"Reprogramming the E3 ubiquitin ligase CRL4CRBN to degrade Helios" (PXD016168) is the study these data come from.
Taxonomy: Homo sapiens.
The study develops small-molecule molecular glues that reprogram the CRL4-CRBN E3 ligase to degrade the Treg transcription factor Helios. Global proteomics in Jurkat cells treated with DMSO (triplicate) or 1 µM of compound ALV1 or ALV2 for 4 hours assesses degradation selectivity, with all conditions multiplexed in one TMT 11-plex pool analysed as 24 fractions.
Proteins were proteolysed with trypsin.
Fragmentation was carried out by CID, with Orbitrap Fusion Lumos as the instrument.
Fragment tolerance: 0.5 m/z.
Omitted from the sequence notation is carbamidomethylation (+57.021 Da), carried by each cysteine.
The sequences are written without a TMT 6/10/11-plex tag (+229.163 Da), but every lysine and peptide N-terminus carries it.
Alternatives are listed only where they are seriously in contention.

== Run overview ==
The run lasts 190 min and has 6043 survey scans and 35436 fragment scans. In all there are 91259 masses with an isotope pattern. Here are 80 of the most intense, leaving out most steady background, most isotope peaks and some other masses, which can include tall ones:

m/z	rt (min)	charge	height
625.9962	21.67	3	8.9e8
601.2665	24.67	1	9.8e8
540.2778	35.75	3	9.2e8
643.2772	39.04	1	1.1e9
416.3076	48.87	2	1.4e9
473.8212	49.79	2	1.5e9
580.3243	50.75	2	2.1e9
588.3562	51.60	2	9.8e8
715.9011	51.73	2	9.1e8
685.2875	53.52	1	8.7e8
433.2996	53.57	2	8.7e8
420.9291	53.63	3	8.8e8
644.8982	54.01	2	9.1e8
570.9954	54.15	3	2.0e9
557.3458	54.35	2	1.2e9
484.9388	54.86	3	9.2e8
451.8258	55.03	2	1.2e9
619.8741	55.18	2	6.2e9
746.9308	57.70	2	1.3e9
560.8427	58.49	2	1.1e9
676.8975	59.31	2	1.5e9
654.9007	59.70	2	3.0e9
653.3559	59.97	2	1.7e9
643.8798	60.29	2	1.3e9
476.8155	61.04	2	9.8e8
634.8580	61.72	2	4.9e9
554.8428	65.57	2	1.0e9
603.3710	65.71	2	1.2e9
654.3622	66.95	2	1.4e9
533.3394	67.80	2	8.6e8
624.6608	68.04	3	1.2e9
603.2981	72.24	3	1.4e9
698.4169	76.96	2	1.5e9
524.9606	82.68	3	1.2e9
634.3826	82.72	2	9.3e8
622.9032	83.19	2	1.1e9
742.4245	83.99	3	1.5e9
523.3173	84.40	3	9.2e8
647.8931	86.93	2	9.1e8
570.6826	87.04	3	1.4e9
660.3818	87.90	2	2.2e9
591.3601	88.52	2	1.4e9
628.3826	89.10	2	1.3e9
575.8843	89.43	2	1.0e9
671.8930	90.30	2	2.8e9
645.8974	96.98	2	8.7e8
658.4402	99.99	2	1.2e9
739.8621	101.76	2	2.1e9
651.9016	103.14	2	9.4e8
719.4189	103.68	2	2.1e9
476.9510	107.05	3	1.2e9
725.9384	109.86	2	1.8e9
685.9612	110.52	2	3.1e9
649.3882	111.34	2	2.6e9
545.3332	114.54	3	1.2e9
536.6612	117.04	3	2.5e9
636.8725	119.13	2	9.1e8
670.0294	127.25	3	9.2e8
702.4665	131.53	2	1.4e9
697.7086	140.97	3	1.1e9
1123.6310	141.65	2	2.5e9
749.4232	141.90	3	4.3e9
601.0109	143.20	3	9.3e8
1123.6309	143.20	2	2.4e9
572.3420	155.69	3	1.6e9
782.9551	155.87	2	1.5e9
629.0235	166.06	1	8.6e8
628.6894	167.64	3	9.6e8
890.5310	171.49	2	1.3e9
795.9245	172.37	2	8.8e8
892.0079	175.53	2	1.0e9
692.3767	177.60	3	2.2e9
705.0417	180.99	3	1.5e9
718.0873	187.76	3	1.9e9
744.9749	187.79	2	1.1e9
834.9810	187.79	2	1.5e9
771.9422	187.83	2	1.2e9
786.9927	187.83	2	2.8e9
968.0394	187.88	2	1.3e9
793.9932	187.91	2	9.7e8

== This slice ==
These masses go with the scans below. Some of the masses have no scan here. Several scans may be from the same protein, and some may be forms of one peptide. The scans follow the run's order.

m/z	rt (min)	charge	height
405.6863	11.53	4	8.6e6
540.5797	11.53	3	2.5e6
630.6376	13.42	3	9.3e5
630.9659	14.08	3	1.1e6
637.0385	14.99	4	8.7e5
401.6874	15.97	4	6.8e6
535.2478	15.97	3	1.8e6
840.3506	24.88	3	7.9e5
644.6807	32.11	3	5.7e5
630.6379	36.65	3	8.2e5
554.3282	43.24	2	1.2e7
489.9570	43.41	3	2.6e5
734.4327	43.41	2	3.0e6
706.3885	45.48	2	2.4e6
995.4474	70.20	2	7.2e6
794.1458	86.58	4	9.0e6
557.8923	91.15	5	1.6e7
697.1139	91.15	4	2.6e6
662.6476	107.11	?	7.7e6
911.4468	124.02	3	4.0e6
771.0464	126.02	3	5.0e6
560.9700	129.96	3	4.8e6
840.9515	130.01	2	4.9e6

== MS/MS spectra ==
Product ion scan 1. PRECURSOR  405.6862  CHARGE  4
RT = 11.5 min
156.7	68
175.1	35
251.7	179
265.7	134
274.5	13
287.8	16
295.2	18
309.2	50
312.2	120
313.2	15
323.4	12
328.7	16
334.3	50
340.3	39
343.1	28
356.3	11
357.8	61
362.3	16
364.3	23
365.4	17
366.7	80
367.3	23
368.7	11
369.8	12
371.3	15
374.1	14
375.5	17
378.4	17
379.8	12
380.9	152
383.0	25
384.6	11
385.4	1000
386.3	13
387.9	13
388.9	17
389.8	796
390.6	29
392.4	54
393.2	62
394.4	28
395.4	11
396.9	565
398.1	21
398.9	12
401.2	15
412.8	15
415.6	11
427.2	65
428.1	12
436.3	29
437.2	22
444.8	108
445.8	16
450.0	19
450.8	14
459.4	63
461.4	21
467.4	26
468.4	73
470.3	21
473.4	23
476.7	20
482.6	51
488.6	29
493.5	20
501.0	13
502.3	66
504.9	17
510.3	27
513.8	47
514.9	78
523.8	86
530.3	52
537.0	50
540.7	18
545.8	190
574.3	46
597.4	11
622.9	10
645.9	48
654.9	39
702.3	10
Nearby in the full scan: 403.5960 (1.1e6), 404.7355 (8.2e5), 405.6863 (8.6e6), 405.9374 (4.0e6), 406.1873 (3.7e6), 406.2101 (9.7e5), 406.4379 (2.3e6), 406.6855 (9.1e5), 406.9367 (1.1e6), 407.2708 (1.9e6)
Peptide matches:
1) YHSDWQM[+15.9949]DHR (very high, 99%)
Source protein: Chromodomain-helicase-DNA-binding protein 1 (CHD1, O14646)
Annotation:
175.1 → y1
265.7 → b2²⁺
312.2 → y2
366.7 → b4²⁺
393.2 → b1
427.2 → y3
428.1 → y3 M+1
444.8 → y6²⁺
523.8 → b6²⁺
530.3 → b2
545.8 → y8²⁺
574.3 → y4
654.9 → b8²⁺

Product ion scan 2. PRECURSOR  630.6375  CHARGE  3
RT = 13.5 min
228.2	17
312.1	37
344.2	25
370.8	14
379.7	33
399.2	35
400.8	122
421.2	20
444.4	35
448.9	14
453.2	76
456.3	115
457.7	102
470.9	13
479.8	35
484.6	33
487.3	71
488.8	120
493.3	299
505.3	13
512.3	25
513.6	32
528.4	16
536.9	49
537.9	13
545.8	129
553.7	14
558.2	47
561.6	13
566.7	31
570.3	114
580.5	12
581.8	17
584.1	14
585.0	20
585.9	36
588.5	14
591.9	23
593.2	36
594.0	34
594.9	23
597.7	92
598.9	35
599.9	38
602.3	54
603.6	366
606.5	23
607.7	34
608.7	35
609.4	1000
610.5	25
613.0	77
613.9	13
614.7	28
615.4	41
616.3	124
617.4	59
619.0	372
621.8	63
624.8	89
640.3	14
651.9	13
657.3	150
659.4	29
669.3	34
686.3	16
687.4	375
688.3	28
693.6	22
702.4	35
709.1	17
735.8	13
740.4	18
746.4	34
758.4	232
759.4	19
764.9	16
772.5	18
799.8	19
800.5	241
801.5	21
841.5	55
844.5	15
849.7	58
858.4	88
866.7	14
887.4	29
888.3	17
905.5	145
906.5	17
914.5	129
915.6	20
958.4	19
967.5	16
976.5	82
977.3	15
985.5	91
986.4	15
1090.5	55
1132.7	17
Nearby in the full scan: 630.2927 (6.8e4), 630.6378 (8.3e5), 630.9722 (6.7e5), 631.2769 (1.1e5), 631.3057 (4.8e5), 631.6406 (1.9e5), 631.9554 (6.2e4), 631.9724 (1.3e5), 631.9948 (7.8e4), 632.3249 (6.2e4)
Peptide matches:
1) AADEALNAM[+15.9949]TSNGSHR (very high, 99%)
Source protein: Stromal interaction molecule 1 (STIM1, Q13586)
Annotation:
312.1 → y2
379.7 → y7²⁺
399.2 → y3
400.8 → b6²⁺
453.2 → y8²⁺
456.3 → y4
487.3 → b3
488.8 → y9²⁺
493.3 → b8²⁺
545.8 → y10²⁺
570.3 → y5
602.3 → y11²⁺
616.3 → b4
624.8 → p-H2O³⁺
657.3 → y6
659.4 → a5
687.4 → b5
688.3 → b5 M+1
702.4 → y13²⁺
746.4 → b13²⁺
758.4 → y7
759.4 → y7 M+1
800.5 → b6
801.5 → b6 M+1
858.4 → b15²⁺
887.4 → y8-H2O
888.3 → y8-H2O M+1
905.5 → y8
906.5 → y8 M+1
914.5 → b7
915.6 → b7 M+1
976.5 → y9
977.3 → y9 M+1
985.5 → b8
986.4 → b8 M+1
1090.5 → y10

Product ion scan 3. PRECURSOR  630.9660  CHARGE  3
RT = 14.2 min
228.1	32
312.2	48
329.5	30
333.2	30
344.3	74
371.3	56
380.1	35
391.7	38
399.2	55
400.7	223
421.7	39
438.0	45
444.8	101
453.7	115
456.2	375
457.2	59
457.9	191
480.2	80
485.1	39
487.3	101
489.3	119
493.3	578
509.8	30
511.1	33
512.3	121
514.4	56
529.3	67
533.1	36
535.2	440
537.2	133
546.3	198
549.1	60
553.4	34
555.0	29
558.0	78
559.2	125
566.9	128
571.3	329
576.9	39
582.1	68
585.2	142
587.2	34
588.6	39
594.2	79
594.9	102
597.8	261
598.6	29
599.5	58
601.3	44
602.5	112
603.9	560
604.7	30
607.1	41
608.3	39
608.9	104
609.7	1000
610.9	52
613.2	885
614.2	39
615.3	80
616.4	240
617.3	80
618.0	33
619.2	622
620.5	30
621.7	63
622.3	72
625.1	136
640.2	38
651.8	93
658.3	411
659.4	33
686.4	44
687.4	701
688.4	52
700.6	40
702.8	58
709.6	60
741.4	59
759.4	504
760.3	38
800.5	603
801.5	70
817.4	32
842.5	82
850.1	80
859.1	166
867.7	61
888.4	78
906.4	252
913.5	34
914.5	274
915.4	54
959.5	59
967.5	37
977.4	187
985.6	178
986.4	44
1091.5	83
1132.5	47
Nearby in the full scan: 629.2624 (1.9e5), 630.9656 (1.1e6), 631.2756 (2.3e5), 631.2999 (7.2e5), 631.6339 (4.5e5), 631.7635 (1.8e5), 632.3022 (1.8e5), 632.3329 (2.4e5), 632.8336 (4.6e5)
Compared with scan 2, this peptide measures about 0.99 Da heavier. The peaks in common include scan 2's b8, b8²⁺, y2, y3, y4, y8²⁺, y10²⁺ and y13²⁺.
Peptide matches:
1) AADEALNAM[+15.9949]TSN[+0.9840]GSHR (very high, 98%)
Source protein: Stromal interaction molecule 1 (STIM1, Q13586)
Annotation:
312.2 → y2
399.2 → y3
400.7 → b6²⁺
444.8 → y8-H2O²⁺
453.7 → y8²⁺
456.2 → y4
457.2 → y4 M+1
457.9 → b7²⁺
480.2 → y9-H2O²⁺
487.3 → b3
489.3 → y9²⁺
493.3 → b8²⁺
537.2 → y10-H2O²⁺
546.3 → y10²⁺
566.9 → b9²⁺
571.3 → y5
616.4 → b4
625.1 → p-H2O³⁺
658.3 → y6
687.4 → b5
688.4 → b5 M+1
702.8 → y13²⁺
741.4 → y7-H2O
759.4 → y7
800.5 → b6
801.5 → b6 M+1
850.1 → b15-H2O²⁺
859.1 → b15²⁺
906.4 → y8
914.5 → b7
915.4 → b7 M+1
967.5 → b8-H2O
977.4 → y9
985.6 → b8
986.4 → b8 M+1
1091.5 → y10
1132.5 → b9

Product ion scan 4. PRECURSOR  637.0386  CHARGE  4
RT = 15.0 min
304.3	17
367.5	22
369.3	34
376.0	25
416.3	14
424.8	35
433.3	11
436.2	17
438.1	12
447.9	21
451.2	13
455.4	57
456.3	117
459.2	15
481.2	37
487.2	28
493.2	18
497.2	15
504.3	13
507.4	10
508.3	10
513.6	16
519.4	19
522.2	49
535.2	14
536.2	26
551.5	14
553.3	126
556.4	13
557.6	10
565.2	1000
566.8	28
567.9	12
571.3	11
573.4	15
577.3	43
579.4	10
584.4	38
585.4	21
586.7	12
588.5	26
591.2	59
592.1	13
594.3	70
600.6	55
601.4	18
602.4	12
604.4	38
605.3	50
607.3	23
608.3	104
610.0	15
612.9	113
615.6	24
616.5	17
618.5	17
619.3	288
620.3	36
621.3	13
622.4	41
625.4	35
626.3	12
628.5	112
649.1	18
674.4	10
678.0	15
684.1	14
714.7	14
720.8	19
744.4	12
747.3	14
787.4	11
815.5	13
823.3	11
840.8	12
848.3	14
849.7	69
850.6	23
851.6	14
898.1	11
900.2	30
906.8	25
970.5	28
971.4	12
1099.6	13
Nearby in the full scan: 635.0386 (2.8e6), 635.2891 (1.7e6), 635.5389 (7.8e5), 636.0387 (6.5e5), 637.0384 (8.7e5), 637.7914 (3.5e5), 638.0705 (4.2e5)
Peptide matches:
1) S[+79.9663]HAENPTASHVDNEYSQPPR (high, 90%)
Source protein: T-cell surface glycoprotein CD5 (CD5, P06127)
Annotation:
376.0 → b5-H3PO4²⁺
553.3 → y9²⁺
577.3 → a3
584.4 → y5
605.3 → b3
612.9 → p-H3PO4⁴⁺
622.4 → b10-H3PO4²⁺

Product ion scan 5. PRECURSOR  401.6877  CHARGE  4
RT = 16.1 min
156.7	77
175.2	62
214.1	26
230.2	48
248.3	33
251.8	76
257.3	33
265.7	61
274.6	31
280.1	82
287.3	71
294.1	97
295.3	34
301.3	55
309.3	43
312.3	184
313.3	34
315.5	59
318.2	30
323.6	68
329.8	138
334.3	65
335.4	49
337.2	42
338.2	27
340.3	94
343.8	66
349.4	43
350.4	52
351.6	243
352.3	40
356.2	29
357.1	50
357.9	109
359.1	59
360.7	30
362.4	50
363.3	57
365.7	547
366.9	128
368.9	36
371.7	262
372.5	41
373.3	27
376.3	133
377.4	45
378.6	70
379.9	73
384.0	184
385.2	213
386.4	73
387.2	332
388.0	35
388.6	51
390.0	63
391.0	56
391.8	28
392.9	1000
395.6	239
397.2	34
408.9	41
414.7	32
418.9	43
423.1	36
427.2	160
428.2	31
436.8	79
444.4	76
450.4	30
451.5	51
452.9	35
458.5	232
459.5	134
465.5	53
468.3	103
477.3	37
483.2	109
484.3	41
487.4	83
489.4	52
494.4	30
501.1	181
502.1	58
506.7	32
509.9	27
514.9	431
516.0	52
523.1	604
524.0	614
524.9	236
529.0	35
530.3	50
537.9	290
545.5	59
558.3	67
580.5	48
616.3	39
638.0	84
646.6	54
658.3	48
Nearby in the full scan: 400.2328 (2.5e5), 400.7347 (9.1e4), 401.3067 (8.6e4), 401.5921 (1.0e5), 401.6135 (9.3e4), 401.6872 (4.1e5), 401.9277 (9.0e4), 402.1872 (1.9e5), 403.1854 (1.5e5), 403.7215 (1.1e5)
Relative to scan 1, this peptide measures about 15.99 Da lighter. Recurring here: scan 1's b2, b6²⁺, y1, y2 and y3. Moved by the same mass, divided by the ion's charge: that scan's y4 to 558.3, y8²⁺ to 537.9.
Peptide matches:
1) YHSDWQMDHR (very high, 99%)
Source protein: Chromodomain-helicase-DNA-binding protein 1 (CHD1, O14646)
Annotation:
175.2 → y1
312.3 → y2
427.2 → y3
428.2 → y3 M+1
514.9 → b6-H2O²⁺
524.0 → b6²⁺
530.3 → b2
537.9 → y8²⁺
558.3 → y4
638.0 → b8-H2O²⁺

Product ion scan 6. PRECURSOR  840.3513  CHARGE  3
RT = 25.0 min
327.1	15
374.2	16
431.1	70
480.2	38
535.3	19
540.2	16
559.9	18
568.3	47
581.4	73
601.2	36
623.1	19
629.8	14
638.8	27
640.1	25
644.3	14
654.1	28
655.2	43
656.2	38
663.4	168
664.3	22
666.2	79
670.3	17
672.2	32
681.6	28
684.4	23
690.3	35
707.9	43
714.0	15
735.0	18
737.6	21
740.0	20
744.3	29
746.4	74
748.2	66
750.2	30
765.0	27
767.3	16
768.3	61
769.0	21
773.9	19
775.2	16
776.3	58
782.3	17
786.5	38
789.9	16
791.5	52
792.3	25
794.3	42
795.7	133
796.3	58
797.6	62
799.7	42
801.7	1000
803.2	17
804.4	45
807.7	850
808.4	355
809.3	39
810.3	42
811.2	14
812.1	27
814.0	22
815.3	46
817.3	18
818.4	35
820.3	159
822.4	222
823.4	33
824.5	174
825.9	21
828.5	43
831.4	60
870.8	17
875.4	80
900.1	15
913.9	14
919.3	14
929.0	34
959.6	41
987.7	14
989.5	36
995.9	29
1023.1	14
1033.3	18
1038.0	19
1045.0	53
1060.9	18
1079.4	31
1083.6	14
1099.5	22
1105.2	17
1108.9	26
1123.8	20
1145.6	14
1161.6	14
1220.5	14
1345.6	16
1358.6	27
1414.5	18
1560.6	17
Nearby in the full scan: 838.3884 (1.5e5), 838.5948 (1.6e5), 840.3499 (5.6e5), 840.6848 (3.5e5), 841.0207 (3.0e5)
Peptide matches:
1) SSMQPDNSS[+79.9663]DSDYDLHGAQR (low, 55%)
2) SSMQPDNS[+79.9663]SDSDYDLHGAQR (low, 45%)
Source protein: T-cell surface glycoprotein CD5 (CD5, P06127)
Annotation under the best match:
431.1 → y4
568.3 → y5
638.8 → y11²⁺
663.4 → b4 or y6-H2O
681.6 → y6
796.3 → y7
807.7 → p-H3PO4³⁺
822.4 → y14²⁺
831.4 → y15-H3PO4²⁺
875.4 → b6
929.0 → y16²⁺
959.6 → y8
989.5 → b7
995.9 → b16-H3PO4²⁺
1045.0 → b16²⁺
1108.9 → b18²⁺
1358.6 → b10

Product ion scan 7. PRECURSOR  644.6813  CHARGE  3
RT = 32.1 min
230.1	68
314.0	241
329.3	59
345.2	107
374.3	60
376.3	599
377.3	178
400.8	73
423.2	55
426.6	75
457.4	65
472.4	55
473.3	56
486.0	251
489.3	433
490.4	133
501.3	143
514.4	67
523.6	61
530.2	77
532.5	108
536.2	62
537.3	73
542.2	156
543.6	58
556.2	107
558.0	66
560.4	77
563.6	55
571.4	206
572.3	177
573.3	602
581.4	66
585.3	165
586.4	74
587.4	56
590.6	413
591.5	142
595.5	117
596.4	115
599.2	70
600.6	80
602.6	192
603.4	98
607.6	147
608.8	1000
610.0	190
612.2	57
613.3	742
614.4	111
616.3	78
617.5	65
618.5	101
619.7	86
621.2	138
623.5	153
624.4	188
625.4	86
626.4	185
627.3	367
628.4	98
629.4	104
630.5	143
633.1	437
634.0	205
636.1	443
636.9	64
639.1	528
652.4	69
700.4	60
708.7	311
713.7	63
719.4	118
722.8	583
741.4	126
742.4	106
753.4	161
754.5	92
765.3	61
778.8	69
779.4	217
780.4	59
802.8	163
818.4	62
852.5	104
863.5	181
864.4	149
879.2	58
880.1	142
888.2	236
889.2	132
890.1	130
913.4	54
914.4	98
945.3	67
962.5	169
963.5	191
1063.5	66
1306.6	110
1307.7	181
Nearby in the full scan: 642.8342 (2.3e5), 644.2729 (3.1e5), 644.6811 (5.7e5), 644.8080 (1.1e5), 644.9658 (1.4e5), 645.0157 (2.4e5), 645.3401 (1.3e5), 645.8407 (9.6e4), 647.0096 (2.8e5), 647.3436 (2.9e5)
Peptide matches:
1) VCTESGVTQDHIK (very high, 99%)
Source protein: Myotubularin-related protein 13 (SBF2, Q86WG5)
Annotation:
314.0 → y3²⁺
329.3 → b1
376.3 → y1
377.3 → y1 M+1
423.2 → b6-H2O²⁺
486.0 → y6²⁺
489.3 → b2 or y2
532.5 → b8²⁺
607.6 → y9²⁺
626.4 → y3
639.1 → p-H2O³⁺
719.4 → b4
722.8 → y11²⁺ or b11²⁺
741.4 → y4
852.5 → y5-NH3
863.5 → b6
962.5 → b7
1063.5 → b8
1306.6 → b10

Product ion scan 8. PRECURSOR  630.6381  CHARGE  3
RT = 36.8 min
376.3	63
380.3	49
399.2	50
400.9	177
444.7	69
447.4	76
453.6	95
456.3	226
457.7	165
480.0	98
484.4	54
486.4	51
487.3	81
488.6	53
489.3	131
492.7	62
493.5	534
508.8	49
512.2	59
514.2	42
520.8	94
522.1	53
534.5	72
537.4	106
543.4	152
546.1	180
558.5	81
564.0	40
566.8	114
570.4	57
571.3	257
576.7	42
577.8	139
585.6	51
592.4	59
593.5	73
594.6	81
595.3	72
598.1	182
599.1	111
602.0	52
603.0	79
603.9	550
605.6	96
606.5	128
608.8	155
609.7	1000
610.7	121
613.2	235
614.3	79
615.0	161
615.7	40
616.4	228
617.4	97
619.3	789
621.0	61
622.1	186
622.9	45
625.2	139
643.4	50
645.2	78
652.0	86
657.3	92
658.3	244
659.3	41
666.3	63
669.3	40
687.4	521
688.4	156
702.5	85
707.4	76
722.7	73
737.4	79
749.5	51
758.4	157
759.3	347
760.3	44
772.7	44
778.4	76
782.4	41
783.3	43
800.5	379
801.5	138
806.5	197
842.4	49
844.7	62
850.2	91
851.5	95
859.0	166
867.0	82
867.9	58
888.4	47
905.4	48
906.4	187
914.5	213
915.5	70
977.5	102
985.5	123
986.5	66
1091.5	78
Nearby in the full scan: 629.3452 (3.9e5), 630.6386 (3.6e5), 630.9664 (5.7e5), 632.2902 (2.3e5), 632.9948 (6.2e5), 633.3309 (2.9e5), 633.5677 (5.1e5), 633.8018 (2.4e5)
The same precursor as scan 2, but 23 min later. Recurring here: scan 2's b8²⁺, y3, y4, y5, y6, y7, y8 and y13²⁺.
Peptide matches:
1) AADEALNAM[+15.9949]TSNGSHR (very high, 99%)
Source protein: Stromal interaction molecule 1 (STIM1, Q13586)
Annotation:
399.2 → y3
456.3 → y4
487.3 → b3
493.5 → b8²⁺
566.8 → b9²⁺
570.4 → y5
616.4 → b4
652.0 → b11-H2O²⁺
657.3 → y6
669.3 → b5-H2O
687.4 → b5
688.4 → b5 M+1
702.5 → y13²⁺
758.4 → y7
759.3 → y14²⁺
782.4 → b6-H2O
800.5 → b6
801.5 → b6 M+1
905.4 → y8
914.5 → b7
915.5 → b7 M+1
985.5 → b8
986.5 → b8 M+1

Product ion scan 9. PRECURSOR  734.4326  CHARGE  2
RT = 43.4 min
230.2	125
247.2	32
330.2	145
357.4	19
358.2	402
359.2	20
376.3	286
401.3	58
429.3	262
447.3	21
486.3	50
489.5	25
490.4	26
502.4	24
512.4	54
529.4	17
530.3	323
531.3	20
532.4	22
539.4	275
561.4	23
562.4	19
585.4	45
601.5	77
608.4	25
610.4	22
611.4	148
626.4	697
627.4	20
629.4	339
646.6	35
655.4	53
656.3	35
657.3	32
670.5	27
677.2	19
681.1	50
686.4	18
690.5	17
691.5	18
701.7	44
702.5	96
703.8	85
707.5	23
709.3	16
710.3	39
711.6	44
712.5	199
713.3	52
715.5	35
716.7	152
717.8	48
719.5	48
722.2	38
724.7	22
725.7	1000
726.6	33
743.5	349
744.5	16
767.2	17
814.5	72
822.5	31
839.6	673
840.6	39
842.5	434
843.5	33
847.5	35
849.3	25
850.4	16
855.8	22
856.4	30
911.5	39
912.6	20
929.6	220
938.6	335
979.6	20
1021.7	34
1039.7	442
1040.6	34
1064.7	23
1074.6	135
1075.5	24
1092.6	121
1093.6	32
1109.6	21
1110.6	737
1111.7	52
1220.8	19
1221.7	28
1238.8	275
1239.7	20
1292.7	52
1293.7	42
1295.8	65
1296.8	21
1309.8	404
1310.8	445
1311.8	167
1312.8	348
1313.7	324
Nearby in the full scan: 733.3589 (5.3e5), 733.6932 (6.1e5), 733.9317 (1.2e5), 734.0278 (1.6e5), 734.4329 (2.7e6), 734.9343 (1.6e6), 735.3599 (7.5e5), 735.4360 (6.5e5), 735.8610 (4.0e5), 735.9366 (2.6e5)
Peptide matches:
1) QATVNVSYK (very high, 99%)
Source protein: Chromodomain-helicase-DNA-binding protein 1 (CHD1, O14646)
Annotation:
330.2 → a1
358.2 → b1
359.2 → b1 M+1
376.3 → y1
401.3 → a2
429.3 → b2
502.4 → a3
512.4 → b3-H2O
530.3 → b3
531.3 → b3 M+1
539.4 → y2
601.5 → a4
608.4 → y3-H2O
611.4 → b4-H2O
626.4 → y3
627.4 → y3 M+1
629.4 → b4
707.5 → y4-H2O
715.5 → a5
725.7 → p-H2O²⁺
743.5 → b5
744.5 → b5 M+1
814.5 → a6
822.5 → y5-NH3
839.6 → y5
840.6 → y5 M+1
842.5 → b6
843.5 → b6 M+1
911.5 → b7-H2O
929.6 → b7
938.6 → y6
1021.7 → y7-H2O
1039.7 → y7
1040.6 → y7 M+1
1074.6 → b8-H2O
1075.5 → b8-H2O M+1
1092.6 → b8
1110.6 → y8
1111.7 → y8 M+1

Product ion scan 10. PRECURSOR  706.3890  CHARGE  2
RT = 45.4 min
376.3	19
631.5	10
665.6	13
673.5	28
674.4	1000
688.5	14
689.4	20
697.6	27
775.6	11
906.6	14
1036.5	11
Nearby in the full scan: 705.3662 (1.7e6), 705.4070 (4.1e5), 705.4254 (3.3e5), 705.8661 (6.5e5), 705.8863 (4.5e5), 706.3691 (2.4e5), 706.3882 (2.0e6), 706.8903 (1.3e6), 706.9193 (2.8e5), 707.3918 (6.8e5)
Peptide matches:
1) M[+15.9949]EMSALQK (moderate, 80%)
2) MEM[+15.9949]SALQK (very low, 5%)
Source protein: Chromodomain-helicase-DNA-binding protein 1 (CHD1, O14646)
Annotation under the best match:
376.3 → y1
697.6 → p-H2O²⁺
1036.5 → b7

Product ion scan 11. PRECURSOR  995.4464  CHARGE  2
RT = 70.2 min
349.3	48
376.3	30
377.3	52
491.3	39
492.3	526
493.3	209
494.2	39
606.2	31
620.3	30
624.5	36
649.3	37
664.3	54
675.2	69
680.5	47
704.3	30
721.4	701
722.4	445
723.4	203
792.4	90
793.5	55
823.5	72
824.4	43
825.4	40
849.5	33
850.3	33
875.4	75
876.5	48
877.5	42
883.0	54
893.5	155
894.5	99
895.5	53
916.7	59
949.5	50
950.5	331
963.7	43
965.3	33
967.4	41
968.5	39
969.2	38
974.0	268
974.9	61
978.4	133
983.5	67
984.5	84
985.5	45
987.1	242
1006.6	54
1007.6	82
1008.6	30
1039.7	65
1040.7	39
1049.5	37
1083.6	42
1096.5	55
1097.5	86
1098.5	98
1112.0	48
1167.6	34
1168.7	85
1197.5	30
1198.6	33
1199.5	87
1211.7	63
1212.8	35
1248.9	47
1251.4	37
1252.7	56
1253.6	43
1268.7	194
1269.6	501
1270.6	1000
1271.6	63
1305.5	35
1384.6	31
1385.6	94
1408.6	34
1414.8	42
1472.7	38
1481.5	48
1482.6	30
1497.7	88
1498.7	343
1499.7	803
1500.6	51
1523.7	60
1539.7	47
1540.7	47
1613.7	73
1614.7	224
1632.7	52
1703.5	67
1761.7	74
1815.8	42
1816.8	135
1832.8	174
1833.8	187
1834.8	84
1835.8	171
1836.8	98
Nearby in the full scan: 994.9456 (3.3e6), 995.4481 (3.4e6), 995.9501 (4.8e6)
Peptide matches:
1) FDGGDATICCGSCALR selected as M+1 (very high, 99%)
Source protein: Protein shisa-2 homolog (SHISA2, Q6UWI4)
Annotation:
349.3 → a1
377.3 → b1
492.3 → b2
493.3 → b2 M+1
721.4 → b5
792.4 → b6
793.5 → b6 M+1
823.5 → y7
824.4 → y7 M+1
875.4 → b7-H2O
876.5 → b7-H2O M+1
893.5 → b7
894.5 → b7 M+1
983.5 → y8
1006.6 → b8
1096.5 → y9
1197.5 → y10
1268.7 → y11
1497.7 → y14

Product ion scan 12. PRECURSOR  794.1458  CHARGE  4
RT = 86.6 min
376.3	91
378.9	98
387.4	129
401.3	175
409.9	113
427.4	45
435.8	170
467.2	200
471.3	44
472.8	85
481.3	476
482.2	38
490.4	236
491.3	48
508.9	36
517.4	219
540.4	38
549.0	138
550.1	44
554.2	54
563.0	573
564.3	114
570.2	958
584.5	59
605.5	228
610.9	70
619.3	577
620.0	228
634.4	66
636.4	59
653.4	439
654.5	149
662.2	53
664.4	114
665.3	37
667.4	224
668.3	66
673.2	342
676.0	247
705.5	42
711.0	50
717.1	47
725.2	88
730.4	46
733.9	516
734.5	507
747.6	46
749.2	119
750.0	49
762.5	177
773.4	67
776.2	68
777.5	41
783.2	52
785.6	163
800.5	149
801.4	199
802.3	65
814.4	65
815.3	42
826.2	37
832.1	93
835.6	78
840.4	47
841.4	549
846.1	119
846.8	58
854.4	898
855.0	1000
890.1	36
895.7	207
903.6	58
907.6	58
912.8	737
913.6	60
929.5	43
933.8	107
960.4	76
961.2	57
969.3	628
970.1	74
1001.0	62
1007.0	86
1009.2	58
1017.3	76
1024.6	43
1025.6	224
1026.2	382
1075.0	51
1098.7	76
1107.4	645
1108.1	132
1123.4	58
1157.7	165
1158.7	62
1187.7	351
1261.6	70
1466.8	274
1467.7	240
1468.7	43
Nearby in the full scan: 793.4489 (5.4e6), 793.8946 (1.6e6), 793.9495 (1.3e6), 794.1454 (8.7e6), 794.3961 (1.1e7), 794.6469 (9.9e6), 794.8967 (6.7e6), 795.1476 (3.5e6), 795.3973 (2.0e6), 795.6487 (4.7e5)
Peptide matches:
1) CCNHCYLIKPPDNNEFYNK (very high, 99%)
Source protein: Chromodomain-helicase-DNA-binding protein 1 (CHD1, O14646)
Annotation:
376.3 → y1
401.3 → b4²⁺
481.3 → b5²⁺
490.4 → y2
491.3 → y2 M+1
563.0 → b6²⁺
570.2 → b9³⁺
619.3 → b7²⁺
653.4 → y3
654.5 → y3 M+1
664.4 → b3
665.3 → b3 M+1
673.2 → b12³⁺
676.0 → b8²⁺
733.9 → y10²⁺
749.2 → b14³⁺
800.5 → y4
801.4 → b4
802.3 → b4 M+1
841.4 → b16³⁺
854.4 → b9²⁺
895.7 → b17³⁺
912.8 → y11²⁺
929.5 → y5
933.8 → b18³⁺
969.3 → y12²⁺
1009.2 → b12²⁺
1025.6 → y13²⁺ or y6-H2O
1107.4 → y14²⁺
1157.7 → y7
1158.7 → y7 M+1
1466.8 → y10
1467.7 → y10 M+1

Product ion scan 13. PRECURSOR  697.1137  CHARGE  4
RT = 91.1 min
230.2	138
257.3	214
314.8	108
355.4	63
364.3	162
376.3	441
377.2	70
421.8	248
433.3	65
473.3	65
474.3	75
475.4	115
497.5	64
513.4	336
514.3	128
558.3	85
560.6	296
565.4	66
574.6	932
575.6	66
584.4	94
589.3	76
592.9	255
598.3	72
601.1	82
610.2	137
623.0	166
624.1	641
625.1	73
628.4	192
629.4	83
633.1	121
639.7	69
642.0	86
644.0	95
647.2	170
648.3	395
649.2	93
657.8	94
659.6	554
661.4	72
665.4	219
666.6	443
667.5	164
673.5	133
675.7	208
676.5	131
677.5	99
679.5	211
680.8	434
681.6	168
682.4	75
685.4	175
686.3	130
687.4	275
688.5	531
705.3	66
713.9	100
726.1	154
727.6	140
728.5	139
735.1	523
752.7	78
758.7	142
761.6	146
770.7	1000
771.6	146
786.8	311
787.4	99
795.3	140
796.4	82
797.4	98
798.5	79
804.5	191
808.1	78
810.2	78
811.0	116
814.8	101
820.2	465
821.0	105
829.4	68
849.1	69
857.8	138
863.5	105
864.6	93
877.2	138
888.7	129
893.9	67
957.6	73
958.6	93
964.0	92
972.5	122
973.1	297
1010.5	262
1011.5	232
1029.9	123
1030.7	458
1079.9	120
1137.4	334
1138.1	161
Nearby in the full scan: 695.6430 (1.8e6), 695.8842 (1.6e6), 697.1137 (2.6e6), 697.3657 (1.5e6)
Peptide matches:
1) NTLFGTFHVAHSSSLDDVDHK (very high, 99%)
Source protein: Stromal interaction molecule 1 (STIM1, Q13586)
Annotation:
257.3 → y2²⁺
314.8 → y3²⁺
364.3 → y4²⁺
376.3 → y1
377.2 → y1 M+1
421.8 → y5²⁺
513.4 → y2
514.3 → y2 M+1
558.3 → b3
574.6 → b8²⁺
623.0 → y9²⁺
624.1 → b9²⁺
628.4 → y3
629.4 → y3 M+1
659.6 → b10²⁺
666.6 → y10²⁺
687.4 → b4-H2O or b17³⁺
705.3 → b4
735.1 → y11²⁺
770.7 → y12²⁺
814.8 → b13²⁺ or y20³⁺
820.2 → y13²⁺
863.5 → b6
888.7 → y14²⁺
957.6 → y6
972.5 → b16²⁺
1010.5 → b7
1029.9 → b17²⁺
1079.9 → b18²⁺
1137.4 → b19²⁺

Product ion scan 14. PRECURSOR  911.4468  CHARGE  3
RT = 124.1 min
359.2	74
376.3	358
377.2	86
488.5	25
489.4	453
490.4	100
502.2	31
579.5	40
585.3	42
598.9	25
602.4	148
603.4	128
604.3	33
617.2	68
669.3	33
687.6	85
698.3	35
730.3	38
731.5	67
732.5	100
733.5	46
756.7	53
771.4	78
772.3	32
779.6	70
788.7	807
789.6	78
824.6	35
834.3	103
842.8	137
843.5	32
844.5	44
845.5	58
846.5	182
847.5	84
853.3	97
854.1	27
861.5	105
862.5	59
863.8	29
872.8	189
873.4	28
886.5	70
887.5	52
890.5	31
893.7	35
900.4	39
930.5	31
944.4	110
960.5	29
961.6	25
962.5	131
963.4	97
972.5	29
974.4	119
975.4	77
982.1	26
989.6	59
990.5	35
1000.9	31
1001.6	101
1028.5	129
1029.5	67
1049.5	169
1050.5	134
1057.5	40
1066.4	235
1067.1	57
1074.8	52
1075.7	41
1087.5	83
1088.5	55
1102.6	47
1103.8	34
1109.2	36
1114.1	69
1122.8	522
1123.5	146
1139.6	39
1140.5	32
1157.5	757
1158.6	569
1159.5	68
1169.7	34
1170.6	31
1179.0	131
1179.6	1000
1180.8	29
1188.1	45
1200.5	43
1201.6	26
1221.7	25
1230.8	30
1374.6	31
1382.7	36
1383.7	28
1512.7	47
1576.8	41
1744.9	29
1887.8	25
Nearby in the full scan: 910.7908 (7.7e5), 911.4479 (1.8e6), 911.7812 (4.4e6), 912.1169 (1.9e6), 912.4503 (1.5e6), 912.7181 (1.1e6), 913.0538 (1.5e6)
Peptide matches:
1) EPEGEEQEPQEM[+15.9949]DIDEILK (very high, 99%)
Source protein: Chromodomain-helicase-DNA-binding protein 1 (CHD1, O14646)
Annotation:
359.2 → b1
376.3 → y1
377.2 → y1 M+1
489.4 → y2
490.4 → y2 M+1
585.3 → b3
602.4 → y3
731.5 → y4
771.4 → b5
772.3 → b5 M+1
788.7 → y11²⁺
846.5 → y5
847.5 → y5 M+1
853.3 → y12²⁺
900.4 → b6
944.4 → b14²⁺
1001.6 → b15²⁺
1028.5 → b7
1029.5 → b7 M+1
1066.4 → b16²⁺ or y16-NH3²⁺
1122.8 → b17²⁺
1157.5 → b8
1158.6 → b8 M+1
1221.7 → y8
1382.7 → b10
1383.7 → b10 M+1

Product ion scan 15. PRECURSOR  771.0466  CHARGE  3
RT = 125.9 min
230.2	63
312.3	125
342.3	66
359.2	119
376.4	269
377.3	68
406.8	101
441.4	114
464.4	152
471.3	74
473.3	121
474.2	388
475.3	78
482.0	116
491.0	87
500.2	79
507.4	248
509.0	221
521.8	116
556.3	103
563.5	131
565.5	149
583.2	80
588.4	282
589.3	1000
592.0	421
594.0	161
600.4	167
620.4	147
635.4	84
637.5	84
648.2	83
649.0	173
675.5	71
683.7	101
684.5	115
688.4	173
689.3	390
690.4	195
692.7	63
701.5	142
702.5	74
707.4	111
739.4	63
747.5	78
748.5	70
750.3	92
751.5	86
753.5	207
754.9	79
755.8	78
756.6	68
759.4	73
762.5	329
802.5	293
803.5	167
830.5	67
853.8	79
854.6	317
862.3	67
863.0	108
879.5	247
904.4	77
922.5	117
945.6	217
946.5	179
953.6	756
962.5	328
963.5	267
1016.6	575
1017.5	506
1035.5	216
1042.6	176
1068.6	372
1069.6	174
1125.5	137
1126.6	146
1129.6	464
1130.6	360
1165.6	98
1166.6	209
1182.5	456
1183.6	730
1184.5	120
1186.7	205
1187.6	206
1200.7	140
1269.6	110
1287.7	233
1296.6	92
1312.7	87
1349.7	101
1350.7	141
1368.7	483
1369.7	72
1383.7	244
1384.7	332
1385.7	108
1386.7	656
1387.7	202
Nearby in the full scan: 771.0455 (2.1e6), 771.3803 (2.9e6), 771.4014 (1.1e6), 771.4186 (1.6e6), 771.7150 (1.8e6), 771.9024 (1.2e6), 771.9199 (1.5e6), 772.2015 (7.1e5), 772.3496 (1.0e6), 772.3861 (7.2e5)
Peptide matches:
1) IQETEDAIGYCLTFEHR (very high, 99%)
Source protein: Protein phosphatase 1 regulatory subunit 15B (PPP1R15B, Q5SWA1)
Annotation:
312.3 → y2
441.4 → y3
471.3 → b2
482.0 → y7²⁺
556.3 → b8-H2O²⁺
563.5 → y8²⁺
565.5 → b8²⁺
588.4 → y4
592.0 → y9²⁺
594.0 → b9²⁺
600.4 → b3
689.3 → y5
690.4 → y5 M+1
701.5 → b4
702.5 → b4 M+1
802.5 → y6
803.5 → y6 M+1
830.5 → b5
945.6 → b6
962.5 → y7
1016.6 → b7
1125.5 → y8
1129.6 → b8
1130.6 → b8 M+1
1165.6 → y9-NH3
1182.5 → y9
1186.7 → b9
1349.7 → b10

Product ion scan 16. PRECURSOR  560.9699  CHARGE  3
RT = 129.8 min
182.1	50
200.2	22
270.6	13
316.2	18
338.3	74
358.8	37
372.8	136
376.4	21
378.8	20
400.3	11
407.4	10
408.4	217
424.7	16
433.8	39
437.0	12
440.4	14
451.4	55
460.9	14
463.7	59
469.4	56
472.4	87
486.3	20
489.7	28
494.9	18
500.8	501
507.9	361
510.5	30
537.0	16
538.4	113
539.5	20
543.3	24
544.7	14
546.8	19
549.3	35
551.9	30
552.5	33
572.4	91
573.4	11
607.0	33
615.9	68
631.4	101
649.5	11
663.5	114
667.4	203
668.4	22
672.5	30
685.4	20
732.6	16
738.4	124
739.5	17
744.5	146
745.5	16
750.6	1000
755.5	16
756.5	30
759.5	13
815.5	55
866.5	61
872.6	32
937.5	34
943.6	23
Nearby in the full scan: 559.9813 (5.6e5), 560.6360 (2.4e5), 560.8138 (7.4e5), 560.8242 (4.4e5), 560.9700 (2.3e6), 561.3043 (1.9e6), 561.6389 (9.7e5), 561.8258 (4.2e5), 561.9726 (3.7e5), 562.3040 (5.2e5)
Peptide matches:
1) GLCAIAQAESLRY (very high, 99%)
Source protein: Small ribosomal subunit protein uS3 (RPS3, P23396)
Annotation:
182.1 → y1
338.3 → y2
372.8 → b5²⁺
408.4 → b6²⁺
433.8 → y7²⁺
451.4 → y3
469.4 → y8²⁺
472.4 → b7²⁺
507.9 → b8²⁺
538.4 → y4
539.5 → y4 M+1
552.5 → y10-H2O²⁺
572.4 → b9²⁺
607.0 → b10-H2O²⁺
615.9 → b10²⁺
631.4 → b4
663.5 → b11-H2O²⁺
667.4 → y5
668.4 → y5 M+1
672.5 → b11²⁺
738.4 → y6
739.5 → y6 M+1
744.5 → b5
745.5 → b5 M+1
750.6 → b12²⁺
815.5 → b6
866.5 → y7
937.5 → y8
943.6 → b7

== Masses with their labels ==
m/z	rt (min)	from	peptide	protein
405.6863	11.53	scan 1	YHSDWQM[+15.9949]DHR	CHD1
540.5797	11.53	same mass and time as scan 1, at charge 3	YHSDWQM[+15.9949]DHR	CHD1
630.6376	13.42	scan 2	AADEALNAM[+15.9949]TSNGSHR	STIM1
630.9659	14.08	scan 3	AADEALNAM[+15.9949]TSN[+0.9840]GSHR	STIM1
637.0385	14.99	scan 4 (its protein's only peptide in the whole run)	S[+79.9663]HAENPTASHVDNEYSQPPR	CD5 (rests on one peptide)
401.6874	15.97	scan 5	YHSDWQMDHR	CHD1
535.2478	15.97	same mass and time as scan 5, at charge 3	YHSDWQMDHR	CHD1
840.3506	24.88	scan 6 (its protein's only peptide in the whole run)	SSMQPDNSS[+79.9663]DSDYDLHGAQR (site uncertain)	CD5 (rests on one peptide)
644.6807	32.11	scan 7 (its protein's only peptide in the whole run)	VCTESGVTQDHIK	SBF2 (rests on one peptide)
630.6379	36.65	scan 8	AADEALNAM[+15.9949]TSNGSHR	STIM1
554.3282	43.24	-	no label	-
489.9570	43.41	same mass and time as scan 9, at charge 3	QATVNVSYK	CHD1
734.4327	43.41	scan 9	QATVNVSYK	CHD1
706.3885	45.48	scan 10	M[+15.9949]EMSALQK (site uncertain)	CHD1
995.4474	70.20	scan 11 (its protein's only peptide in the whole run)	FDGGDATICCGSCALR selected as M+1	SHISA2 (rests on one peptide)
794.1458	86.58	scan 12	CCNHCYLIKPPDNNEFYNK	CHD1
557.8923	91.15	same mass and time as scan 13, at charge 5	NTLFGTFHVAHSSSLDDVDHK	STIM1
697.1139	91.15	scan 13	NTLFGTFHVAHSSSLDDVDHK	STIM1
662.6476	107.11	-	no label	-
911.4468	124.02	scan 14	EPEGEEQEPQEM[+15.9949]DIDEILK	CHD1
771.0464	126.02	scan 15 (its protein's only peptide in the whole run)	IQETEDAIGYCLTFEHR	PPP1R15B (rests on one peptide)
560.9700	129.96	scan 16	GLCAIAQAESLRY	RPS3
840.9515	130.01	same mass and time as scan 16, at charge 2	GLCAIAQAESLRY	RPS3

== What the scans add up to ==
- Scans 1, 5, 9, 10, 12 and 14: 5 peptides of Chromodomain-helicase-DNA-binding protein 1 (CHD1, O14646). These scans cover residues 235-243, 716-723, 758-776, 979-997 and 1660-1669 of its 1710 residues.
- Scans 2, 3, 8 and 13: 2 peptides of Stromal interaction molecule 1 (STIM1, Q13586). These scans cover residues 388-408 and 543-558 of its 685 residues.
- Scans 4 and 6: 2 peptides of T-cell surface glycoprotein CD5 (CD5, P06127). These scans cover residues 439-458 and 475-494 of its 495 residues.